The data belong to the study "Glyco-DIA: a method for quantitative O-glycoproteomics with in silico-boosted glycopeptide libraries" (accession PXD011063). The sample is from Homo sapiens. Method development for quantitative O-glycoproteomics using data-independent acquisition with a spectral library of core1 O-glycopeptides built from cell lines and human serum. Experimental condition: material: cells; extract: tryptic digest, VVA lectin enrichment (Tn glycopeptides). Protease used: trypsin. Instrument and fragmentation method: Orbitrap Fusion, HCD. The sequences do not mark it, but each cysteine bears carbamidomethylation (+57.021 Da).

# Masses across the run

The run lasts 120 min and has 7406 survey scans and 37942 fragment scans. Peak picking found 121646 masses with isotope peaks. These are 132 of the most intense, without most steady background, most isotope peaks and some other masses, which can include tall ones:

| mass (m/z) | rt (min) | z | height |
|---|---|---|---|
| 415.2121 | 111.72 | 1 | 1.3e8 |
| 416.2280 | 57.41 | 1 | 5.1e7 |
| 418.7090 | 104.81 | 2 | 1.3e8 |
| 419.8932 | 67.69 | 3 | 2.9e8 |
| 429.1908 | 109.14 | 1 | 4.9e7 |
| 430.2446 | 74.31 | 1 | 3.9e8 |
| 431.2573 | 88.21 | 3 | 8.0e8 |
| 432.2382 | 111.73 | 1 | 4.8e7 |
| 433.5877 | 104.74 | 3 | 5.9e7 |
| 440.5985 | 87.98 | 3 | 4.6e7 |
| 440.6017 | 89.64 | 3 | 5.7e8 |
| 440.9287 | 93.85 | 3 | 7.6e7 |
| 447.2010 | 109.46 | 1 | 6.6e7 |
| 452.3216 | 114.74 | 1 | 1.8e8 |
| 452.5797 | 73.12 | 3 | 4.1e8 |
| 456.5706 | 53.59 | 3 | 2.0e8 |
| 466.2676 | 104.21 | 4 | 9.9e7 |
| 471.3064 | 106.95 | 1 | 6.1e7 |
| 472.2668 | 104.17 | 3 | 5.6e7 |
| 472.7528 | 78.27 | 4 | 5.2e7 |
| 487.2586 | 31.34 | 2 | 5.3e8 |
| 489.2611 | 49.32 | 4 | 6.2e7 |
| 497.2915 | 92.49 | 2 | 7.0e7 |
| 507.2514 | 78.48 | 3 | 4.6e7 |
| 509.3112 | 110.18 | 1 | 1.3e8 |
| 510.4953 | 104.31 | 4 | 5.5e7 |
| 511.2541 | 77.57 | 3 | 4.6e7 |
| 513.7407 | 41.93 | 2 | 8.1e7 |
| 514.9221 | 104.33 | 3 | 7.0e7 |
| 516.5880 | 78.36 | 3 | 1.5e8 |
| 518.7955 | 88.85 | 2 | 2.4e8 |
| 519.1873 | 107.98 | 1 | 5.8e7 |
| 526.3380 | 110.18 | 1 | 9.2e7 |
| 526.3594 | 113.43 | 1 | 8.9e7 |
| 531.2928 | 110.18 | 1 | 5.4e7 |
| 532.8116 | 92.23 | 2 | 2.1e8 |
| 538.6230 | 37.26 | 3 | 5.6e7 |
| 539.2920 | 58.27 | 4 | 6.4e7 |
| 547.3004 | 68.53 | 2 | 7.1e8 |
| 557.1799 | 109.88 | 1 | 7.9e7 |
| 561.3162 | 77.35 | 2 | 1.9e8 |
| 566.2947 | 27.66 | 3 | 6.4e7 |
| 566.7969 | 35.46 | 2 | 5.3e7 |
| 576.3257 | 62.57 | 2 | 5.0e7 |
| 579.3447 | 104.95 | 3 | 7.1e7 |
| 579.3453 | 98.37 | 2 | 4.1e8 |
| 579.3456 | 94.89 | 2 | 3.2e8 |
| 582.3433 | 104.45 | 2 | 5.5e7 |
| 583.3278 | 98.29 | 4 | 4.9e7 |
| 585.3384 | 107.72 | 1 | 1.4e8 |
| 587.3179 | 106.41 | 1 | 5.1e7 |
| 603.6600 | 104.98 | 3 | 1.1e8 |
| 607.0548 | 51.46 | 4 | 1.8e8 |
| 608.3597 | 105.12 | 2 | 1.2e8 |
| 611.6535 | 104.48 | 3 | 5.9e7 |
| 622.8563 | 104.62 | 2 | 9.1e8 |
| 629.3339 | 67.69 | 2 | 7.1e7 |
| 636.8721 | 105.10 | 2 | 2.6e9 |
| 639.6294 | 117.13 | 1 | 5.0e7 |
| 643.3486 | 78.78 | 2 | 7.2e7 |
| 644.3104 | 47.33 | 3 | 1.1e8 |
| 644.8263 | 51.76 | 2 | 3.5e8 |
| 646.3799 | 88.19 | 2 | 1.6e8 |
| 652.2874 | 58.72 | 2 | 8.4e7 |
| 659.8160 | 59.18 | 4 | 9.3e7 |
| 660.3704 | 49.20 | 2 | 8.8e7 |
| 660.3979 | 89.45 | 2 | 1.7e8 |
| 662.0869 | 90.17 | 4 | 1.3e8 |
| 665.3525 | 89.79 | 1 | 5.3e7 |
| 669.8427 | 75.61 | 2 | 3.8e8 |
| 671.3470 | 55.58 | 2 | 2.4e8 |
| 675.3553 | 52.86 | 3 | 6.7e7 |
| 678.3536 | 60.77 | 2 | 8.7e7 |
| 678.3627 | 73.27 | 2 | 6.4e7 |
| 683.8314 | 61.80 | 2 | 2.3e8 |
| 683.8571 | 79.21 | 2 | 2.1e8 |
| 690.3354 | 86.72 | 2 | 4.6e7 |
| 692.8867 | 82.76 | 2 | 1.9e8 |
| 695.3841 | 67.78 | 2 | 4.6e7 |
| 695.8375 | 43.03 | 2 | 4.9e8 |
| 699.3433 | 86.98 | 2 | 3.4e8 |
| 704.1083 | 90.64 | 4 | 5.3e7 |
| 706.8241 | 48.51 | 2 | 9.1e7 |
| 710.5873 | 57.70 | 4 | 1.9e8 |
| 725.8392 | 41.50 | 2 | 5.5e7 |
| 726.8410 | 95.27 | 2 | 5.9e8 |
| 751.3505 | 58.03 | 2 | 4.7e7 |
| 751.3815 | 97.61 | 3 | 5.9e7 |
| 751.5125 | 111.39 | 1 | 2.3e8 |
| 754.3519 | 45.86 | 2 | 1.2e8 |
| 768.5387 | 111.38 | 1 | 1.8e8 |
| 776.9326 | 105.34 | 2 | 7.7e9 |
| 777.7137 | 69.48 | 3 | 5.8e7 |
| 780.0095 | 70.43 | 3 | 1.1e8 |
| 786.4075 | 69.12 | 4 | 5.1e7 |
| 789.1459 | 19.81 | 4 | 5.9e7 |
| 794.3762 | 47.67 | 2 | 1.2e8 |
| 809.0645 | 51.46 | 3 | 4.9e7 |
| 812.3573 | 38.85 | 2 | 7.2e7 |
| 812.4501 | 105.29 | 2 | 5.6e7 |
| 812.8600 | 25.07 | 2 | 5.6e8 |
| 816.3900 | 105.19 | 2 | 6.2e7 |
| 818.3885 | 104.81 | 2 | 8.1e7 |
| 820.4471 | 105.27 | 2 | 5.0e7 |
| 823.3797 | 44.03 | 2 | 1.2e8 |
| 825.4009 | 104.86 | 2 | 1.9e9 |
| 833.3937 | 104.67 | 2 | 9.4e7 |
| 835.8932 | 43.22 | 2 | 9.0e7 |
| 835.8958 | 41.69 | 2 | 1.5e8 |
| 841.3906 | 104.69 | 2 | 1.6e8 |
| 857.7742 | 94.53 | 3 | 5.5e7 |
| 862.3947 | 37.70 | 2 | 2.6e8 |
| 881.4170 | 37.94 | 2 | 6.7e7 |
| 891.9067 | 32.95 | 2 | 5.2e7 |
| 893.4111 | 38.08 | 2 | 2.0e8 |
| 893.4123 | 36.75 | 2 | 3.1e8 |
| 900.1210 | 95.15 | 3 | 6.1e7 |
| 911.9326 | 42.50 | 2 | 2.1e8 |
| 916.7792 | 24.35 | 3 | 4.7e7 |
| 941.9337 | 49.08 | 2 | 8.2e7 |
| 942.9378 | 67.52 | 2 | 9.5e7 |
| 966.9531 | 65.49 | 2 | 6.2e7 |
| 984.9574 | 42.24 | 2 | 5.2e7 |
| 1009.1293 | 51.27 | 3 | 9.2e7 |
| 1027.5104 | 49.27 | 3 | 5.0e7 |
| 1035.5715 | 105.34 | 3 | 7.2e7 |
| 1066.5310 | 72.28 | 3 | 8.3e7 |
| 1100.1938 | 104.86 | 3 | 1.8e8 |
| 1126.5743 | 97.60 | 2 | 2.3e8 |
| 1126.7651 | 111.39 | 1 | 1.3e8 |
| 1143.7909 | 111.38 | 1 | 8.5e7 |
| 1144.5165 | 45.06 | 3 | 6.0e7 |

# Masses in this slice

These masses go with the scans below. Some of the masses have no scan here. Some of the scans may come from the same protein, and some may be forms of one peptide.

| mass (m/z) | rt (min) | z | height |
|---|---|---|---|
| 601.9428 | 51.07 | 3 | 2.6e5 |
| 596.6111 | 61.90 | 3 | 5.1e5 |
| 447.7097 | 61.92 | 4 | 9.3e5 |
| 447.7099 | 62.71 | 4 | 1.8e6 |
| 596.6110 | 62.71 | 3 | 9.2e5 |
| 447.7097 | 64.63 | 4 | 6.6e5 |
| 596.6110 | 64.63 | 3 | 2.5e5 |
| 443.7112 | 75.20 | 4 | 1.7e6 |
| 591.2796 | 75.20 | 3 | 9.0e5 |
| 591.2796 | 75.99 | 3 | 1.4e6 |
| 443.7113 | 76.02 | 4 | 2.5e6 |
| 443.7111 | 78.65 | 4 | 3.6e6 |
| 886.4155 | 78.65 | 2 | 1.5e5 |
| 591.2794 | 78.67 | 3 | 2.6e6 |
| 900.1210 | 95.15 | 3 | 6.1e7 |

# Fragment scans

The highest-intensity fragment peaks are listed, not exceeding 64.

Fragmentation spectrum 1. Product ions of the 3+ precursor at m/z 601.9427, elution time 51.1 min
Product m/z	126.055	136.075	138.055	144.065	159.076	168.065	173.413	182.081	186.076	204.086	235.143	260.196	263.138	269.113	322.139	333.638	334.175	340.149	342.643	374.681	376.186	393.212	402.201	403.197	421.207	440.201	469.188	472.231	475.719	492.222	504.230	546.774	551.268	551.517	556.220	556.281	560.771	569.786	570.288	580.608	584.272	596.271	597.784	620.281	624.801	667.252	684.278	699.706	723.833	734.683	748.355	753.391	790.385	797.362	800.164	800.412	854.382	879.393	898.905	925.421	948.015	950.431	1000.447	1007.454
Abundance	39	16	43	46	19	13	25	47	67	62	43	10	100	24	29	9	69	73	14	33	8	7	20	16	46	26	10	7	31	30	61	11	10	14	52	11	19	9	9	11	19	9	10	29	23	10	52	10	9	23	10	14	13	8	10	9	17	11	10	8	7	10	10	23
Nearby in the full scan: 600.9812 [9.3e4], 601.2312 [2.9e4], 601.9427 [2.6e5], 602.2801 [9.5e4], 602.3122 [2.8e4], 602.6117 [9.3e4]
Proposed sequence: VLHHM(ox)GGMAGLQSMM(diox)R [long shot, 25%]; or VLHHM(ox)GGMAGLQSM(diox)MR [long shot, 15%]; or none of these [toss-up, 60%]
The doubt is over which residue is modified.
Fragment annotation (first sequence):
b10++	504.23
y5	684.28
y4	556.22
b7++	374.68
b9++	475.72
b8++	440.20
b10	1007.45
b12++	624.80
b11++	560.77
y7	854.38
y5++	342.64
prec-CH4SO+++	580.61
b8	879.39
b7	748.36
y5-NH3	667.25
b9	950.43
y3	469.19
prec-NH3+++	596.27
y5-H2O++	333.64
y8	925.42
y6	797.36

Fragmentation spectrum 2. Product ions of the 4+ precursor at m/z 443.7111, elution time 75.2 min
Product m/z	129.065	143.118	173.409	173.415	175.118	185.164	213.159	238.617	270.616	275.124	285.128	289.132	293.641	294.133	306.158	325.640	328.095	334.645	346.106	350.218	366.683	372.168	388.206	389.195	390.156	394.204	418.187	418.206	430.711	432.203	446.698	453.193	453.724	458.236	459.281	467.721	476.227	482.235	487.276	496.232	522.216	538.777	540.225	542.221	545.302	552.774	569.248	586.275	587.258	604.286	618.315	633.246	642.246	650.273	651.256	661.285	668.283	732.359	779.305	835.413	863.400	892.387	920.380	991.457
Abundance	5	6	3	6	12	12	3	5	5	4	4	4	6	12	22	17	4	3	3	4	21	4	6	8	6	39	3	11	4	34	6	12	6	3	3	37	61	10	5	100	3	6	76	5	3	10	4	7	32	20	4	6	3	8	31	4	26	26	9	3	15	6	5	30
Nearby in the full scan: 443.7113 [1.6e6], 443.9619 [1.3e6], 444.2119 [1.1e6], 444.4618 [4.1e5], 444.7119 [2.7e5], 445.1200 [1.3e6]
Proposed sequence: VLHHMGGMAGLQSM(ox)MR [near certain, 98%]
Fragment annotation:
b10++	496.23
y4	540.23
y4-CH4SO	476.23
b9++	467.72
b8++	432.20
y5-NH3	651.26
b10	991.46
y5	668.28
b7	732.36
y2	306.16
b7++	366.68
y5-CH4SO	604.29
y5-H2O++	325.64
b8	863.40
a2	185.16
y1	175.12
y3	453.19
b11++	552.77
y5-H2O	650.27
y3-CH4SO	389.20
internal LHH	388.21
y4-CH4SO++	238.62
internal AG	129.07
y4++	270.62
b4	487.28
internal HH	275.12
y11-NH3++	569.25
b5	618.32
b3	350.22
y2-NH3	289.13
b2	213.16
y4-H2O	522.22
a4	459.28
y5++	334.65

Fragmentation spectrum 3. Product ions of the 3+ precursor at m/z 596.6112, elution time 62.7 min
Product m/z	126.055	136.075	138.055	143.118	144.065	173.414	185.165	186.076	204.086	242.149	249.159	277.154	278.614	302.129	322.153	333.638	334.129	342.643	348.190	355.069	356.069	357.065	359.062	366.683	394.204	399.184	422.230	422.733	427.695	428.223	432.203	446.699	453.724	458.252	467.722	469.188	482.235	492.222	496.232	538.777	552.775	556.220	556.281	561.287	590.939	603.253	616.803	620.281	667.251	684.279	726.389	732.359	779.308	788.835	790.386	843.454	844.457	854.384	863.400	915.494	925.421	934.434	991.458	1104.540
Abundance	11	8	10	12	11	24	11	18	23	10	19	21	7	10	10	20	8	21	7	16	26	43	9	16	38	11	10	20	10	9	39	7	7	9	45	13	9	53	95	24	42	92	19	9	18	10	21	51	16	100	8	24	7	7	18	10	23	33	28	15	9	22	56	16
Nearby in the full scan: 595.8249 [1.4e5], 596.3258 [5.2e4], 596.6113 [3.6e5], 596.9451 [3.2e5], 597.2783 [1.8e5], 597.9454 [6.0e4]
Compared with scan 2, the neutral mass is about 16.00 Da heavier. Shared peaks include scan 2's b7, b7++, b8, b8++, b9++, b10, b10++ and b11++. Shifted by that mass, divided by the ion's charge: that scan's y2 to 322.15, y3 to 469.19, y4 to 556.22, y4++ to 278.61, y5 to 684.28.
Proposed sequence: VLHHMGGMAGLQSM(ox)M(ox)R [near certain, 99%]
Fragment annotation:
y5	684.28
b10++	496.23
y4	556.22
b10	991.46
y4-CH4SO	492.22
y5-CH4SO	620.28
b9++	467.72
b11++	552.78
b8++	432.20
y7	854.38
b8	863.40
b7	732.36
b9	934.43
y5++	342.64
b12++	616.80
y5-H2O++	333.64
prec-NH3+++	590.94
y7-CH4SO	790.39
b11	1104.54
y5-NH3	667.25
b7++	366.68
y3	469.19
a2	185.17
y6++	399.18
internal LQ	242.15
y2	322.15
y7++	427.70
y8	925.42
y5-NH3++	334.13
y4++	278.61

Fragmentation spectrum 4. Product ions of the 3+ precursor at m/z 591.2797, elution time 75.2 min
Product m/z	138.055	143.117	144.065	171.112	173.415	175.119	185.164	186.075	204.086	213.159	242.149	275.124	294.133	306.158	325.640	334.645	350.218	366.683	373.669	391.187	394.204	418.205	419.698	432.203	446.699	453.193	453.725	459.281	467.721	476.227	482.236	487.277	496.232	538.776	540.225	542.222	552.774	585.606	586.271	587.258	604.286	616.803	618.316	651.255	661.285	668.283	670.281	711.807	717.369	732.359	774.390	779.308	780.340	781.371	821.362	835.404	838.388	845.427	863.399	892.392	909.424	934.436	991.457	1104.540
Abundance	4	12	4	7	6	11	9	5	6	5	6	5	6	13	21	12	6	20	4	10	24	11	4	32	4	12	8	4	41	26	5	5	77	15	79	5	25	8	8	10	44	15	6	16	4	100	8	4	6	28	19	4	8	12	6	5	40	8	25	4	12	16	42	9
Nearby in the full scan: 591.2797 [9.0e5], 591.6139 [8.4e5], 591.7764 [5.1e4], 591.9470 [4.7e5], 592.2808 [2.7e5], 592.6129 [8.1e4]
The same neutral mass as scan 2, in a different charge state and at about the same time. The peaks in common include scan 2's b10++, b11++, y1, y2, y3, y4, y5 and y5++.
Proposed sequence: VLHHMGGMAGLQSM(ox)MR [likely, 80%]; or VLHHMGGMAGLQSMM(ox)R [long shot, 20%]
The doubt is over which residue is modified.
Fragment annotation (first sequence):
y5	668.28
y4	540.23
b10++	496.23
y5-CH4SO	604.29
b10	991.46
b9++	467.72
y7	838.39
b8++	432.20
b7	732.36
y4-CH4SO	476.23
b11++	552.77
b8	863.40
y5-H2O++	325.64
b7++	366.68
y7-CH4SO	774.39
b9	934.44
y5-NH3	651.26
b12++	616.80
y2	306.16
y5++	334.65
y3	453.19
internal GL-CO	143.12
y8	909.42
y6	781.37
y1	175.12
y6++	391.19
a2	185.16
b11	1104.54
prec-NH3+++	585.61
y14++	780.34
y8-CH4SO	845.43
internal GL	171.11
y6-CH4SO	717.37
internal LQ	242.15
b5	618.32
b3	350.22
y7-NH3	821.36
a8	835.40
internal HH	275.12
b4	487.28
b2	213.16
a4	459.28
y13++	711.81
y8-NH3++	446.70
y7++	419.70
y8-NH3	892.39

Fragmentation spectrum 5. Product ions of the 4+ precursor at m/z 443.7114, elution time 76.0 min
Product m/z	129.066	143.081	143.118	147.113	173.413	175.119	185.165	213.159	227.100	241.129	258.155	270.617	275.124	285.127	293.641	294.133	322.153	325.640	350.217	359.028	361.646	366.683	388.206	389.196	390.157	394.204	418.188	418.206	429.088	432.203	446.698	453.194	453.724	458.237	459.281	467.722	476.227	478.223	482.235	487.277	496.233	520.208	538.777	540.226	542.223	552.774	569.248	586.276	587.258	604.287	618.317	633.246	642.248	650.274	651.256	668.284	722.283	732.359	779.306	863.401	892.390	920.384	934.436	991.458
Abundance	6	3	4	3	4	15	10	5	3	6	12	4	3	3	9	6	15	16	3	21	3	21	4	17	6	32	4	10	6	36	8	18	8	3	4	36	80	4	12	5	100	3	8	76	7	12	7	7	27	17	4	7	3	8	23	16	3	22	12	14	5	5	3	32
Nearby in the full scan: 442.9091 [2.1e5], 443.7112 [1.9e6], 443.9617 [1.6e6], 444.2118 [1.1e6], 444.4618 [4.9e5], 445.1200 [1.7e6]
The same precursor as scan 2. A modification may sit on another residue here, which would move the fragments between the two sites. Shared peaks include that scan's b10, b10++, b11++, y1, y3, y4, y4++ and y5.
Proposed sequence: VLHHMGGMAGLQSMM(ox)R [very likely, 90%]; or VLHHMGGMAGLQSM(ox)MR [long shot, 10%]
The doubt is over which residue is modified.
Fragment annotation (first sequence):
b10++	496.23
y4-CH4SO	476.23
y4	540.23
b8++	432.20
b9++	467.72
b10	991.46
y5-NH3	651.26
b7	732.36
b7++	366.68
y3	453.19
y3-CH4SO	389.20
y5-CH4SO	604.29
y5	668.28
y5-H2O++	325.64
y1	175.12
y2	322.15
b8	863.40
b11++	552.77
y2-CH4SO	258.16
a2	185.17
y5-H2O	650.27
y11-NH3++	569.25
internal AG	129.07
b4	487.28
b2	213.16
y4++	270.62
b5	618.32
internal LHH	388.21
a4	459.28
y3++	227.10
b3	350.22
b9	934.44
internal HH	275.12

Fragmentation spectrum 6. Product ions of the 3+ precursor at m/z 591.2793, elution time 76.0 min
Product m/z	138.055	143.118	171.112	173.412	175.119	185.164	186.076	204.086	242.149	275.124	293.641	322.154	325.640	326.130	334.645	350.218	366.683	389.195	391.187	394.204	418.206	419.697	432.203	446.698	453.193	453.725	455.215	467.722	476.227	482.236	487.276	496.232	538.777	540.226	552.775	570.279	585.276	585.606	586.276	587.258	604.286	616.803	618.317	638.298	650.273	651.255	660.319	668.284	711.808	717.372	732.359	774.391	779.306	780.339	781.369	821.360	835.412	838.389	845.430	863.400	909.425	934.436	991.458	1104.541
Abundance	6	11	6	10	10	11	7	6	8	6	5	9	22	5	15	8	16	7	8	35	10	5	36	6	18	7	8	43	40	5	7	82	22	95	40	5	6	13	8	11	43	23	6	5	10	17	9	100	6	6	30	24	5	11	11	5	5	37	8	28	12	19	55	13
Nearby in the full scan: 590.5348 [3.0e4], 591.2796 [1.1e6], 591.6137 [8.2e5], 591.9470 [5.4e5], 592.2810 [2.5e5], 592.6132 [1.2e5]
The same neutral mass as scan 5, at another charge and at about the same time. Recurring here: that scan's b10, b10++, b11++, y1, y2, y3, y4 and y5.
Proposed sequence: VLHHMGGMAGLQSMM(ox)R [very likely, 90%]; or VLHHMGGMAGLQSM(ox)MR [long shot, 10%]
The doubt is over which residue is modified.
Fragment annotation (first sequence):
y5	668.28
y4	540.23
b10++	496.23
b10	991.46
b9++	467.72
y5-CH4SO	604.29
y4-CH4SO	476.23
b11++	552.78
y7	838.39
b8++	432.20
b7	732.36
b8	863.40
y7-CH4SO	774.39
b12++	616.80
y5-H2O++	325.64
b9	934.44
y3	453.19
y5-NH3	651.26
b7++	366.68
y5++	334.65
b11	1104.54
prec-NH3+++	585.61
y8	909.43
y6	781.37
y14++	780.34
internal GL-CO	143.12
a2	185.16
y5-H2O	650.27
y1	175.12
b13++	660.32
y2	322.15
y6++	391.19
y8++	455.22
internal LQ	242.15
b3	350.22
y8-CH4SO	845.43
y3-CH4SO	389.20
b4	487.28
prec-H2O+++	585.28
internal GL	171.11
y13++	711.81
y6-CH4SO	717.37
b5	618.32
internal HH	275.12
y5-NH3++	326.13
y7-NH3	821.36
y7++	419.70

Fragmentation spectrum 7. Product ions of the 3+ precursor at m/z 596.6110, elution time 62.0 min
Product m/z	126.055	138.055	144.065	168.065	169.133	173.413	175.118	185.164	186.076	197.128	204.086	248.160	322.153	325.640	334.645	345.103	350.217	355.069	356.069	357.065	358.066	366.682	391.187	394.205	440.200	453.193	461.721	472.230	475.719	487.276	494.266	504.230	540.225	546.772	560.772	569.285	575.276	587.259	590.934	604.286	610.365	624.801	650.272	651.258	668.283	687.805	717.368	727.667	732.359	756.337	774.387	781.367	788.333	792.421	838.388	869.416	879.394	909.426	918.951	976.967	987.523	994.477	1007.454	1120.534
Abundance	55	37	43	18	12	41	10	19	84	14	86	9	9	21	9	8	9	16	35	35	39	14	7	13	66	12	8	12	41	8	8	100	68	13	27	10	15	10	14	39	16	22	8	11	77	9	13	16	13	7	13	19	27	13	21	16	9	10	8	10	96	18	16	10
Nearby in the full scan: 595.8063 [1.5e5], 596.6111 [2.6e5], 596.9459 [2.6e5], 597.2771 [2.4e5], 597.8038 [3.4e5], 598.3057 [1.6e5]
The same precursor as scan 3. A modification may sit on another residue here, which would move the fragments between the two sites. The peaks in common include that scan's b7, b7++ and y2.
Proposed sequence: VLHHMGGM(ox)AGLQSMM(ox)R [likely, 75%]; or VLHHMGGM(ox)AGLQSM(ox)MR [long shot, 20%]
The doubt is over which residue is modified.
Fragment annotation (first sequence):
b10++	504.23
y5	668.28
y4	540.23
b8++	440.20
b9++	475.72
y5-CH4SO	604.29
y14++	788.33
b11++	560.77
b12++	624.80
y7	838.39
y5-H2O++	325.64
a2	185.16
y6	781.37
b10	1007.45
prec-CH4SO+++	575.28
prec-NH3+++	590.93
b7++	366.68
b7	732.36
y6-CH4SO	717.37
y7-CH4SO	774.39
y3	453.19
y5-NH3	651.26
b11	1120.53
y1	175.12
y8	909.43
y5++	334.65
b3	350.22
b8	879.39
y2	322.15
y5-H2O	650.27
b4	487.28
y6++	391.19
y14-CH4SO++	756.34

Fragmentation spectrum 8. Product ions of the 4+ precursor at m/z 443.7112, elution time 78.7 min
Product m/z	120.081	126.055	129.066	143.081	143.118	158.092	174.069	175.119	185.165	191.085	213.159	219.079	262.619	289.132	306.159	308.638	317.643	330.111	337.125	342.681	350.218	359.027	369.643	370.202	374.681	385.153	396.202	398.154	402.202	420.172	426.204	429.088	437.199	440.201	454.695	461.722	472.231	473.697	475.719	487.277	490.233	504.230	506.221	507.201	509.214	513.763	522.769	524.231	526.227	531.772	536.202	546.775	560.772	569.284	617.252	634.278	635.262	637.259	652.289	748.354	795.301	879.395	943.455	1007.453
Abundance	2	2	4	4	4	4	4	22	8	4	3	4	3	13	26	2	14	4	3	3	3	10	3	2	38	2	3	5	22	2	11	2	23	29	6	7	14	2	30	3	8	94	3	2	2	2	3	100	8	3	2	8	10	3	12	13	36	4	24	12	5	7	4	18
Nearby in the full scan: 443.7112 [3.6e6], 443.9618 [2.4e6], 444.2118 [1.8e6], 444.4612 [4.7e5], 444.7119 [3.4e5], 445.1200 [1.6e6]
The same neutral mass as scan 6, at another charge, but 3 min later. A modification may sit on another residue here, which would move the fragments between the two sites. Recurring here: that scan's b3, b4 and y1.
Proposed sequence: VLHHM(ox)GGMAGLQSMMR [near certain, 98%]
Fragment annotation:
y4	524.23
b10++	504.23
b7++	374.68
y5-NH3	635.26
b9++	475.72
b8++	440.20
y2	306.16
y5	652.29
y3	437.20
y1	175.12
b10	1007.45
y5-H2O++	317.64
y2-NH3	289.13
y5-H2O	634.28
b7	748.35
b11++	560.77
a2	185.17
b8	879.40
internal SM-CO	191.09
internal AG	129.07
internal SM	219.08
b10-CH4SO	943.46
y1-NH3	158.09
b3	350.22
y4-H2O	506.22
b2	213.16
b4	487.28
y4++	262.62
y4-NH3	507.20
y3-NH3	420.17

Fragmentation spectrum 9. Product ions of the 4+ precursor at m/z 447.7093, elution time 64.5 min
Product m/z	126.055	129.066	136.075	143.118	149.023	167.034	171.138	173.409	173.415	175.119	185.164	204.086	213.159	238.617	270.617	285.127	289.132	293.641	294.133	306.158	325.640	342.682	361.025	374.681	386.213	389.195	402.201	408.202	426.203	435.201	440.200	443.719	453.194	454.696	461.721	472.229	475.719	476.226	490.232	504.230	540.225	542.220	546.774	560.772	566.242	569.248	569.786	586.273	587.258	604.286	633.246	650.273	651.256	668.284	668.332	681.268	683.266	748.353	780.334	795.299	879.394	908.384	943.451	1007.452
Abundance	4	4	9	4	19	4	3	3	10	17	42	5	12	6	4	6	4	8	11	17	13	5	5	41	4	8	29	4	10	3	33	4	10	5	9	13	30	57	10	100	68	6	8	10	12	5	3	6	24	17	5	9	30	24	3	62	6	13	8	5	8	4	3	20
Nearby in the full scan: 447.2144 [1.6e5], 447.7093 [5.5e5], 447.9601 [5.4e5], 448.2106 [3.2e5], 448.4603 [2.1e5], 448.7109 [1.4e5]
Compared with scan 5, this peptide measures about 15.99 Da heavier. Recurring here: that scan's b2, y1, y3, y4, y4++ and y5. Shifted by that mass, divided by the ion's charge: scan 5's b7 to 748.35, b7++ to 374.68, b8 to 879.39, b8++ to 440.20, b9++ to 475.72.
Proposed sequence: VLHHM(ox)GGMAGLQSM(ox)MR [very likely, 95%]
Fragment annotation:
b10++	504.23
y4	540.23
y4-CH4SO	476.23
a2	185.16
b7++	374.68
b8++	440.20
y5-NH3	651.26
b9++	475.72
y5	668.28
b10	1007.45
y5-CH4SO	604.29
y1	175.12
y2	306.16
y5-H2O++	325.64
b7	748.35
b2	213.16
y3	453.19
b11++	560.77
y5-H2O	650.27
y3-CH4SO	389.20
b8	879.39
y4-CH4SO++	238.62
y11-NH3++	569.25
y2-NH3	289.13
internal AG	129.07
y4++	270.62
b10-CH4SO	943.45

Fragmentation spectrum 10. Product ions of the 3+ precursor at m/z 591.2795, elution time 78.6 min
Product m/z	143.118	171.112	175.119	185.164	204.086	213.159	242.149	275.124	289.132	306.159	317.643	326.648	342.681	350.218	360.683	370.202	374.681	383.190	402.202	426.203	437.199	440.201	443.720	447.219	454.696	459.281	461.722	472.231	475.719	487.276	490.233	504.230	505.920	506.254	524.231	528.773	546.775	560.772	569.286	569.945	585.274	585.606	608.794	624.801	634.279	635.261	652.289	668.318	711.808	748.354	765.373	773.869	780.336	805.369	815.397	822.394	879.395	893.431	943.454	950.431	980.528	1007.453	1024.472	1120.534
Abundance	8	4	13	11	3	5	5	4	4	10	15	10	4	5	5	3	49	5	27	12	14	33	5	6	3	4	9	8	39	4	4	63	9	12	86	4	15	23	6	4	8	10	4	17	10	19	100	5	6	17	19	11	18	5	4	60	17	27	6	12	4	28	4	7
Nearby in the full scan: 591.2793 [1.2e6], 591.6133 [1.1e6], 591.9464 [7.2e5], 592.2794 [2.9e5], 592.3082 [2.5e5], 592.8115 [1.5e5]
Same neutral mass as scan 5, in a different charge state, but 3 min later. A modification may sit on another residue here, which would move the fragments between the two sites. Shared peaks include scan 5's b2, b3, b4 and y1.
Proposed sequence: VLHHM(ox)GGMAGLQSMMR [near certain, 99%]
Fragment annotation:
y5	652.29
y4	524.23
b10++	504.23
y7	822.39
b7++	374.68
b9++	475.72
b8++	440.20
b10	1007.45
y8	893.43
b11++	560.77
y5-NH3	635.26
y6	765.37
y14++	780.34
b8	879.40
b12++	624.80
b7	748.35
y5-H2O++	317.64
y3	437.20
y1	175.12
b9	950.43
a2	185.16
y2	306.16
prec-NH3+++	585.61
y5-H2O	634.28
y5++	326.65
internal GL-CO	143.12
prec-H2O+++	585.27
b11	1120.53
b10-CH4SO	943.45
y13++	711.81
y8++	447.22
y6++	383.19
b13++	668.32
y7-NH3	805.37
internal LQ	242.15
b2	213.16
b3	350.22
internal GL	171.11
y2-NH3	289.13
b4	487.28
b8-CH4SO	815.40
a4	459.28
internal HH	275.12
y9	1024.47
prec-CH4SO+++	569.95

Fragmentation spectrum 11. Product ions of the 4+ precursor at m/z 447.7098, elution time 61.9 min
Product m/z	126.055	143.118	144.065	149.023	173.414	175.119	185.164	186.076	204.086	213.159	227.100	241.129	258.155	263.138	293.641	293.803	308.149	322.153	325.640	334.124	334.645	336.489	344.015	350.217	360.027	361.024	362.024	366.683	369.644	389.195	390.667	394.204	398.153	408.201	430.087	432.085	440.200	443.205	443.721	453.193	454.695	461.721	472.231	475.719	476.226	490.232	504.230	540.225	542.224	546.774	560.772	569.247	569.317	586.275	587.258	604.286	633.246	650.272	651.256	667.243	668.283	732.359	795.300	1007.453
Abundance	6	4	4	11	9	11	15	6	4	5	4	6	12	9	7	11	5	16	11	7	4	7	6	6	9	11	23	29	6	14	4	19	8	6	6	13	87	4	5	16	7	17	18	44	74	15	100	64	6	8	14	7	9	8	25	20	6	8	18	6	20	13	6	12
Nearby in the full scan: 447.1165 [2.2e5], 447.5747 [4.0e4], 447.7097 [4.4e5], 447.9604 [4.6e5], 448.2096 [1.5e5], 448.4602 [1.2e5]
Same neutral mass as scan 3, in a different charge state. A modification may sit on another residue here, which would move the fragments between the two sites. The peaks in common include that scan's b7, b7++ and y2.
Proposed sequence: VLHHMGGM(ox)AGLQSMM(ox)R [very likely, 90%]; or VLHHMGGM(ox)AGLQSM(ox)MR [long shot, 5%]
The doubt is over which residue is modified.
Fragment annotation (first sequence):
b10++	504.23
b8++	440.20
y4-CH4SO	476.23
y4	540.23
b9++	475.72
b7++	366.68
y5	668.28
y5-CH4SO	604.29
y5-NH3	651.26
y2	322.15
y3	453.19
a2	185.16
b11++	560.77
y3-CH4SO	389.20
b7	732.36
b10	1007.45
y2-CH4SO	258.16
y5-H2O++	325.64
y1	175.12
b8+++	293.80
y5-H2O	650.27
b10+++	336.49
b3	350.22
b2	213.16
y5++	334.65
y3++	227.10
prec-H2O++++	443.21

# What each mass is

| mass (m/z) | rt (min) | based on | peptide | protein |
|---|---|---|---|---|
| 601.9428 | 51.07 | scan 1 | VLHHM(ox)GGMAGLQSMM(diox)R (only a guess) | SRP54, if the peptide is right |
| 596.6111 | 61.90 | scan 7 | VLHHMGGM(ox)AGLQSMM(ox)R (site uncertain) | SRP54 |
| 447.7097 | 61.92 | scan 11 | VLHHMGGM(ox)AGLQSMM(ox)R (site uncertain) | SRP54 |
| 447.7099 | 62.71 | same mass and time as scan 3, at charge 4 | VLHHMGGMAGLQSM(ox)M(ox)R | SRP54 |
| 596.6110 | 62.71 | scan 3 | VLHHMGGMAGLQSM(ox)M(ox)R | SRP54 |
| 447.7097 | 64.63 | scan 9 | VLHHM(ox)GGMAGLQSM(ox)MR | SRP54 |
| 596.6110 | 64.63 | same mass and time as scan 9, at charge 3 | VLHHM(ox)GGMAGLQSM(ox)MR | SRP54 |
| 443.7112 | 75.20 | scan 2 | VLHHMGGMAGLQSM(ox)MR | SRP54 |
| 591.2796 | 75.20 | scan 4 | VLHHMGGMAGLQSM(ox)MR (site uncertain) | SRP54 |
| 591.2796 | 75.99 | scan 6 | VLHHMGGMAGLQSMM(ox)R (site uncertain) | SRP54 |
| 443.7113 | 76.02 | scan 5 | VLHHMGGMAGLQSMM(ox)R (site uncertain) | SRP54 |
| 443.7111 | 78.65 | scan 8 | VLHHM(ox)GGMAGLQSMMR | SRP54 |
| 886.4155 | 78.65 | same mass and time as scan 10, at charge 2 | VLHHM(ox)GGMAGLQSMMR | SRP54 |
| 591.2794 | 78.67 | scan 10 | VLHHM(ox)GGMAGLQSMMR | SRP54 |
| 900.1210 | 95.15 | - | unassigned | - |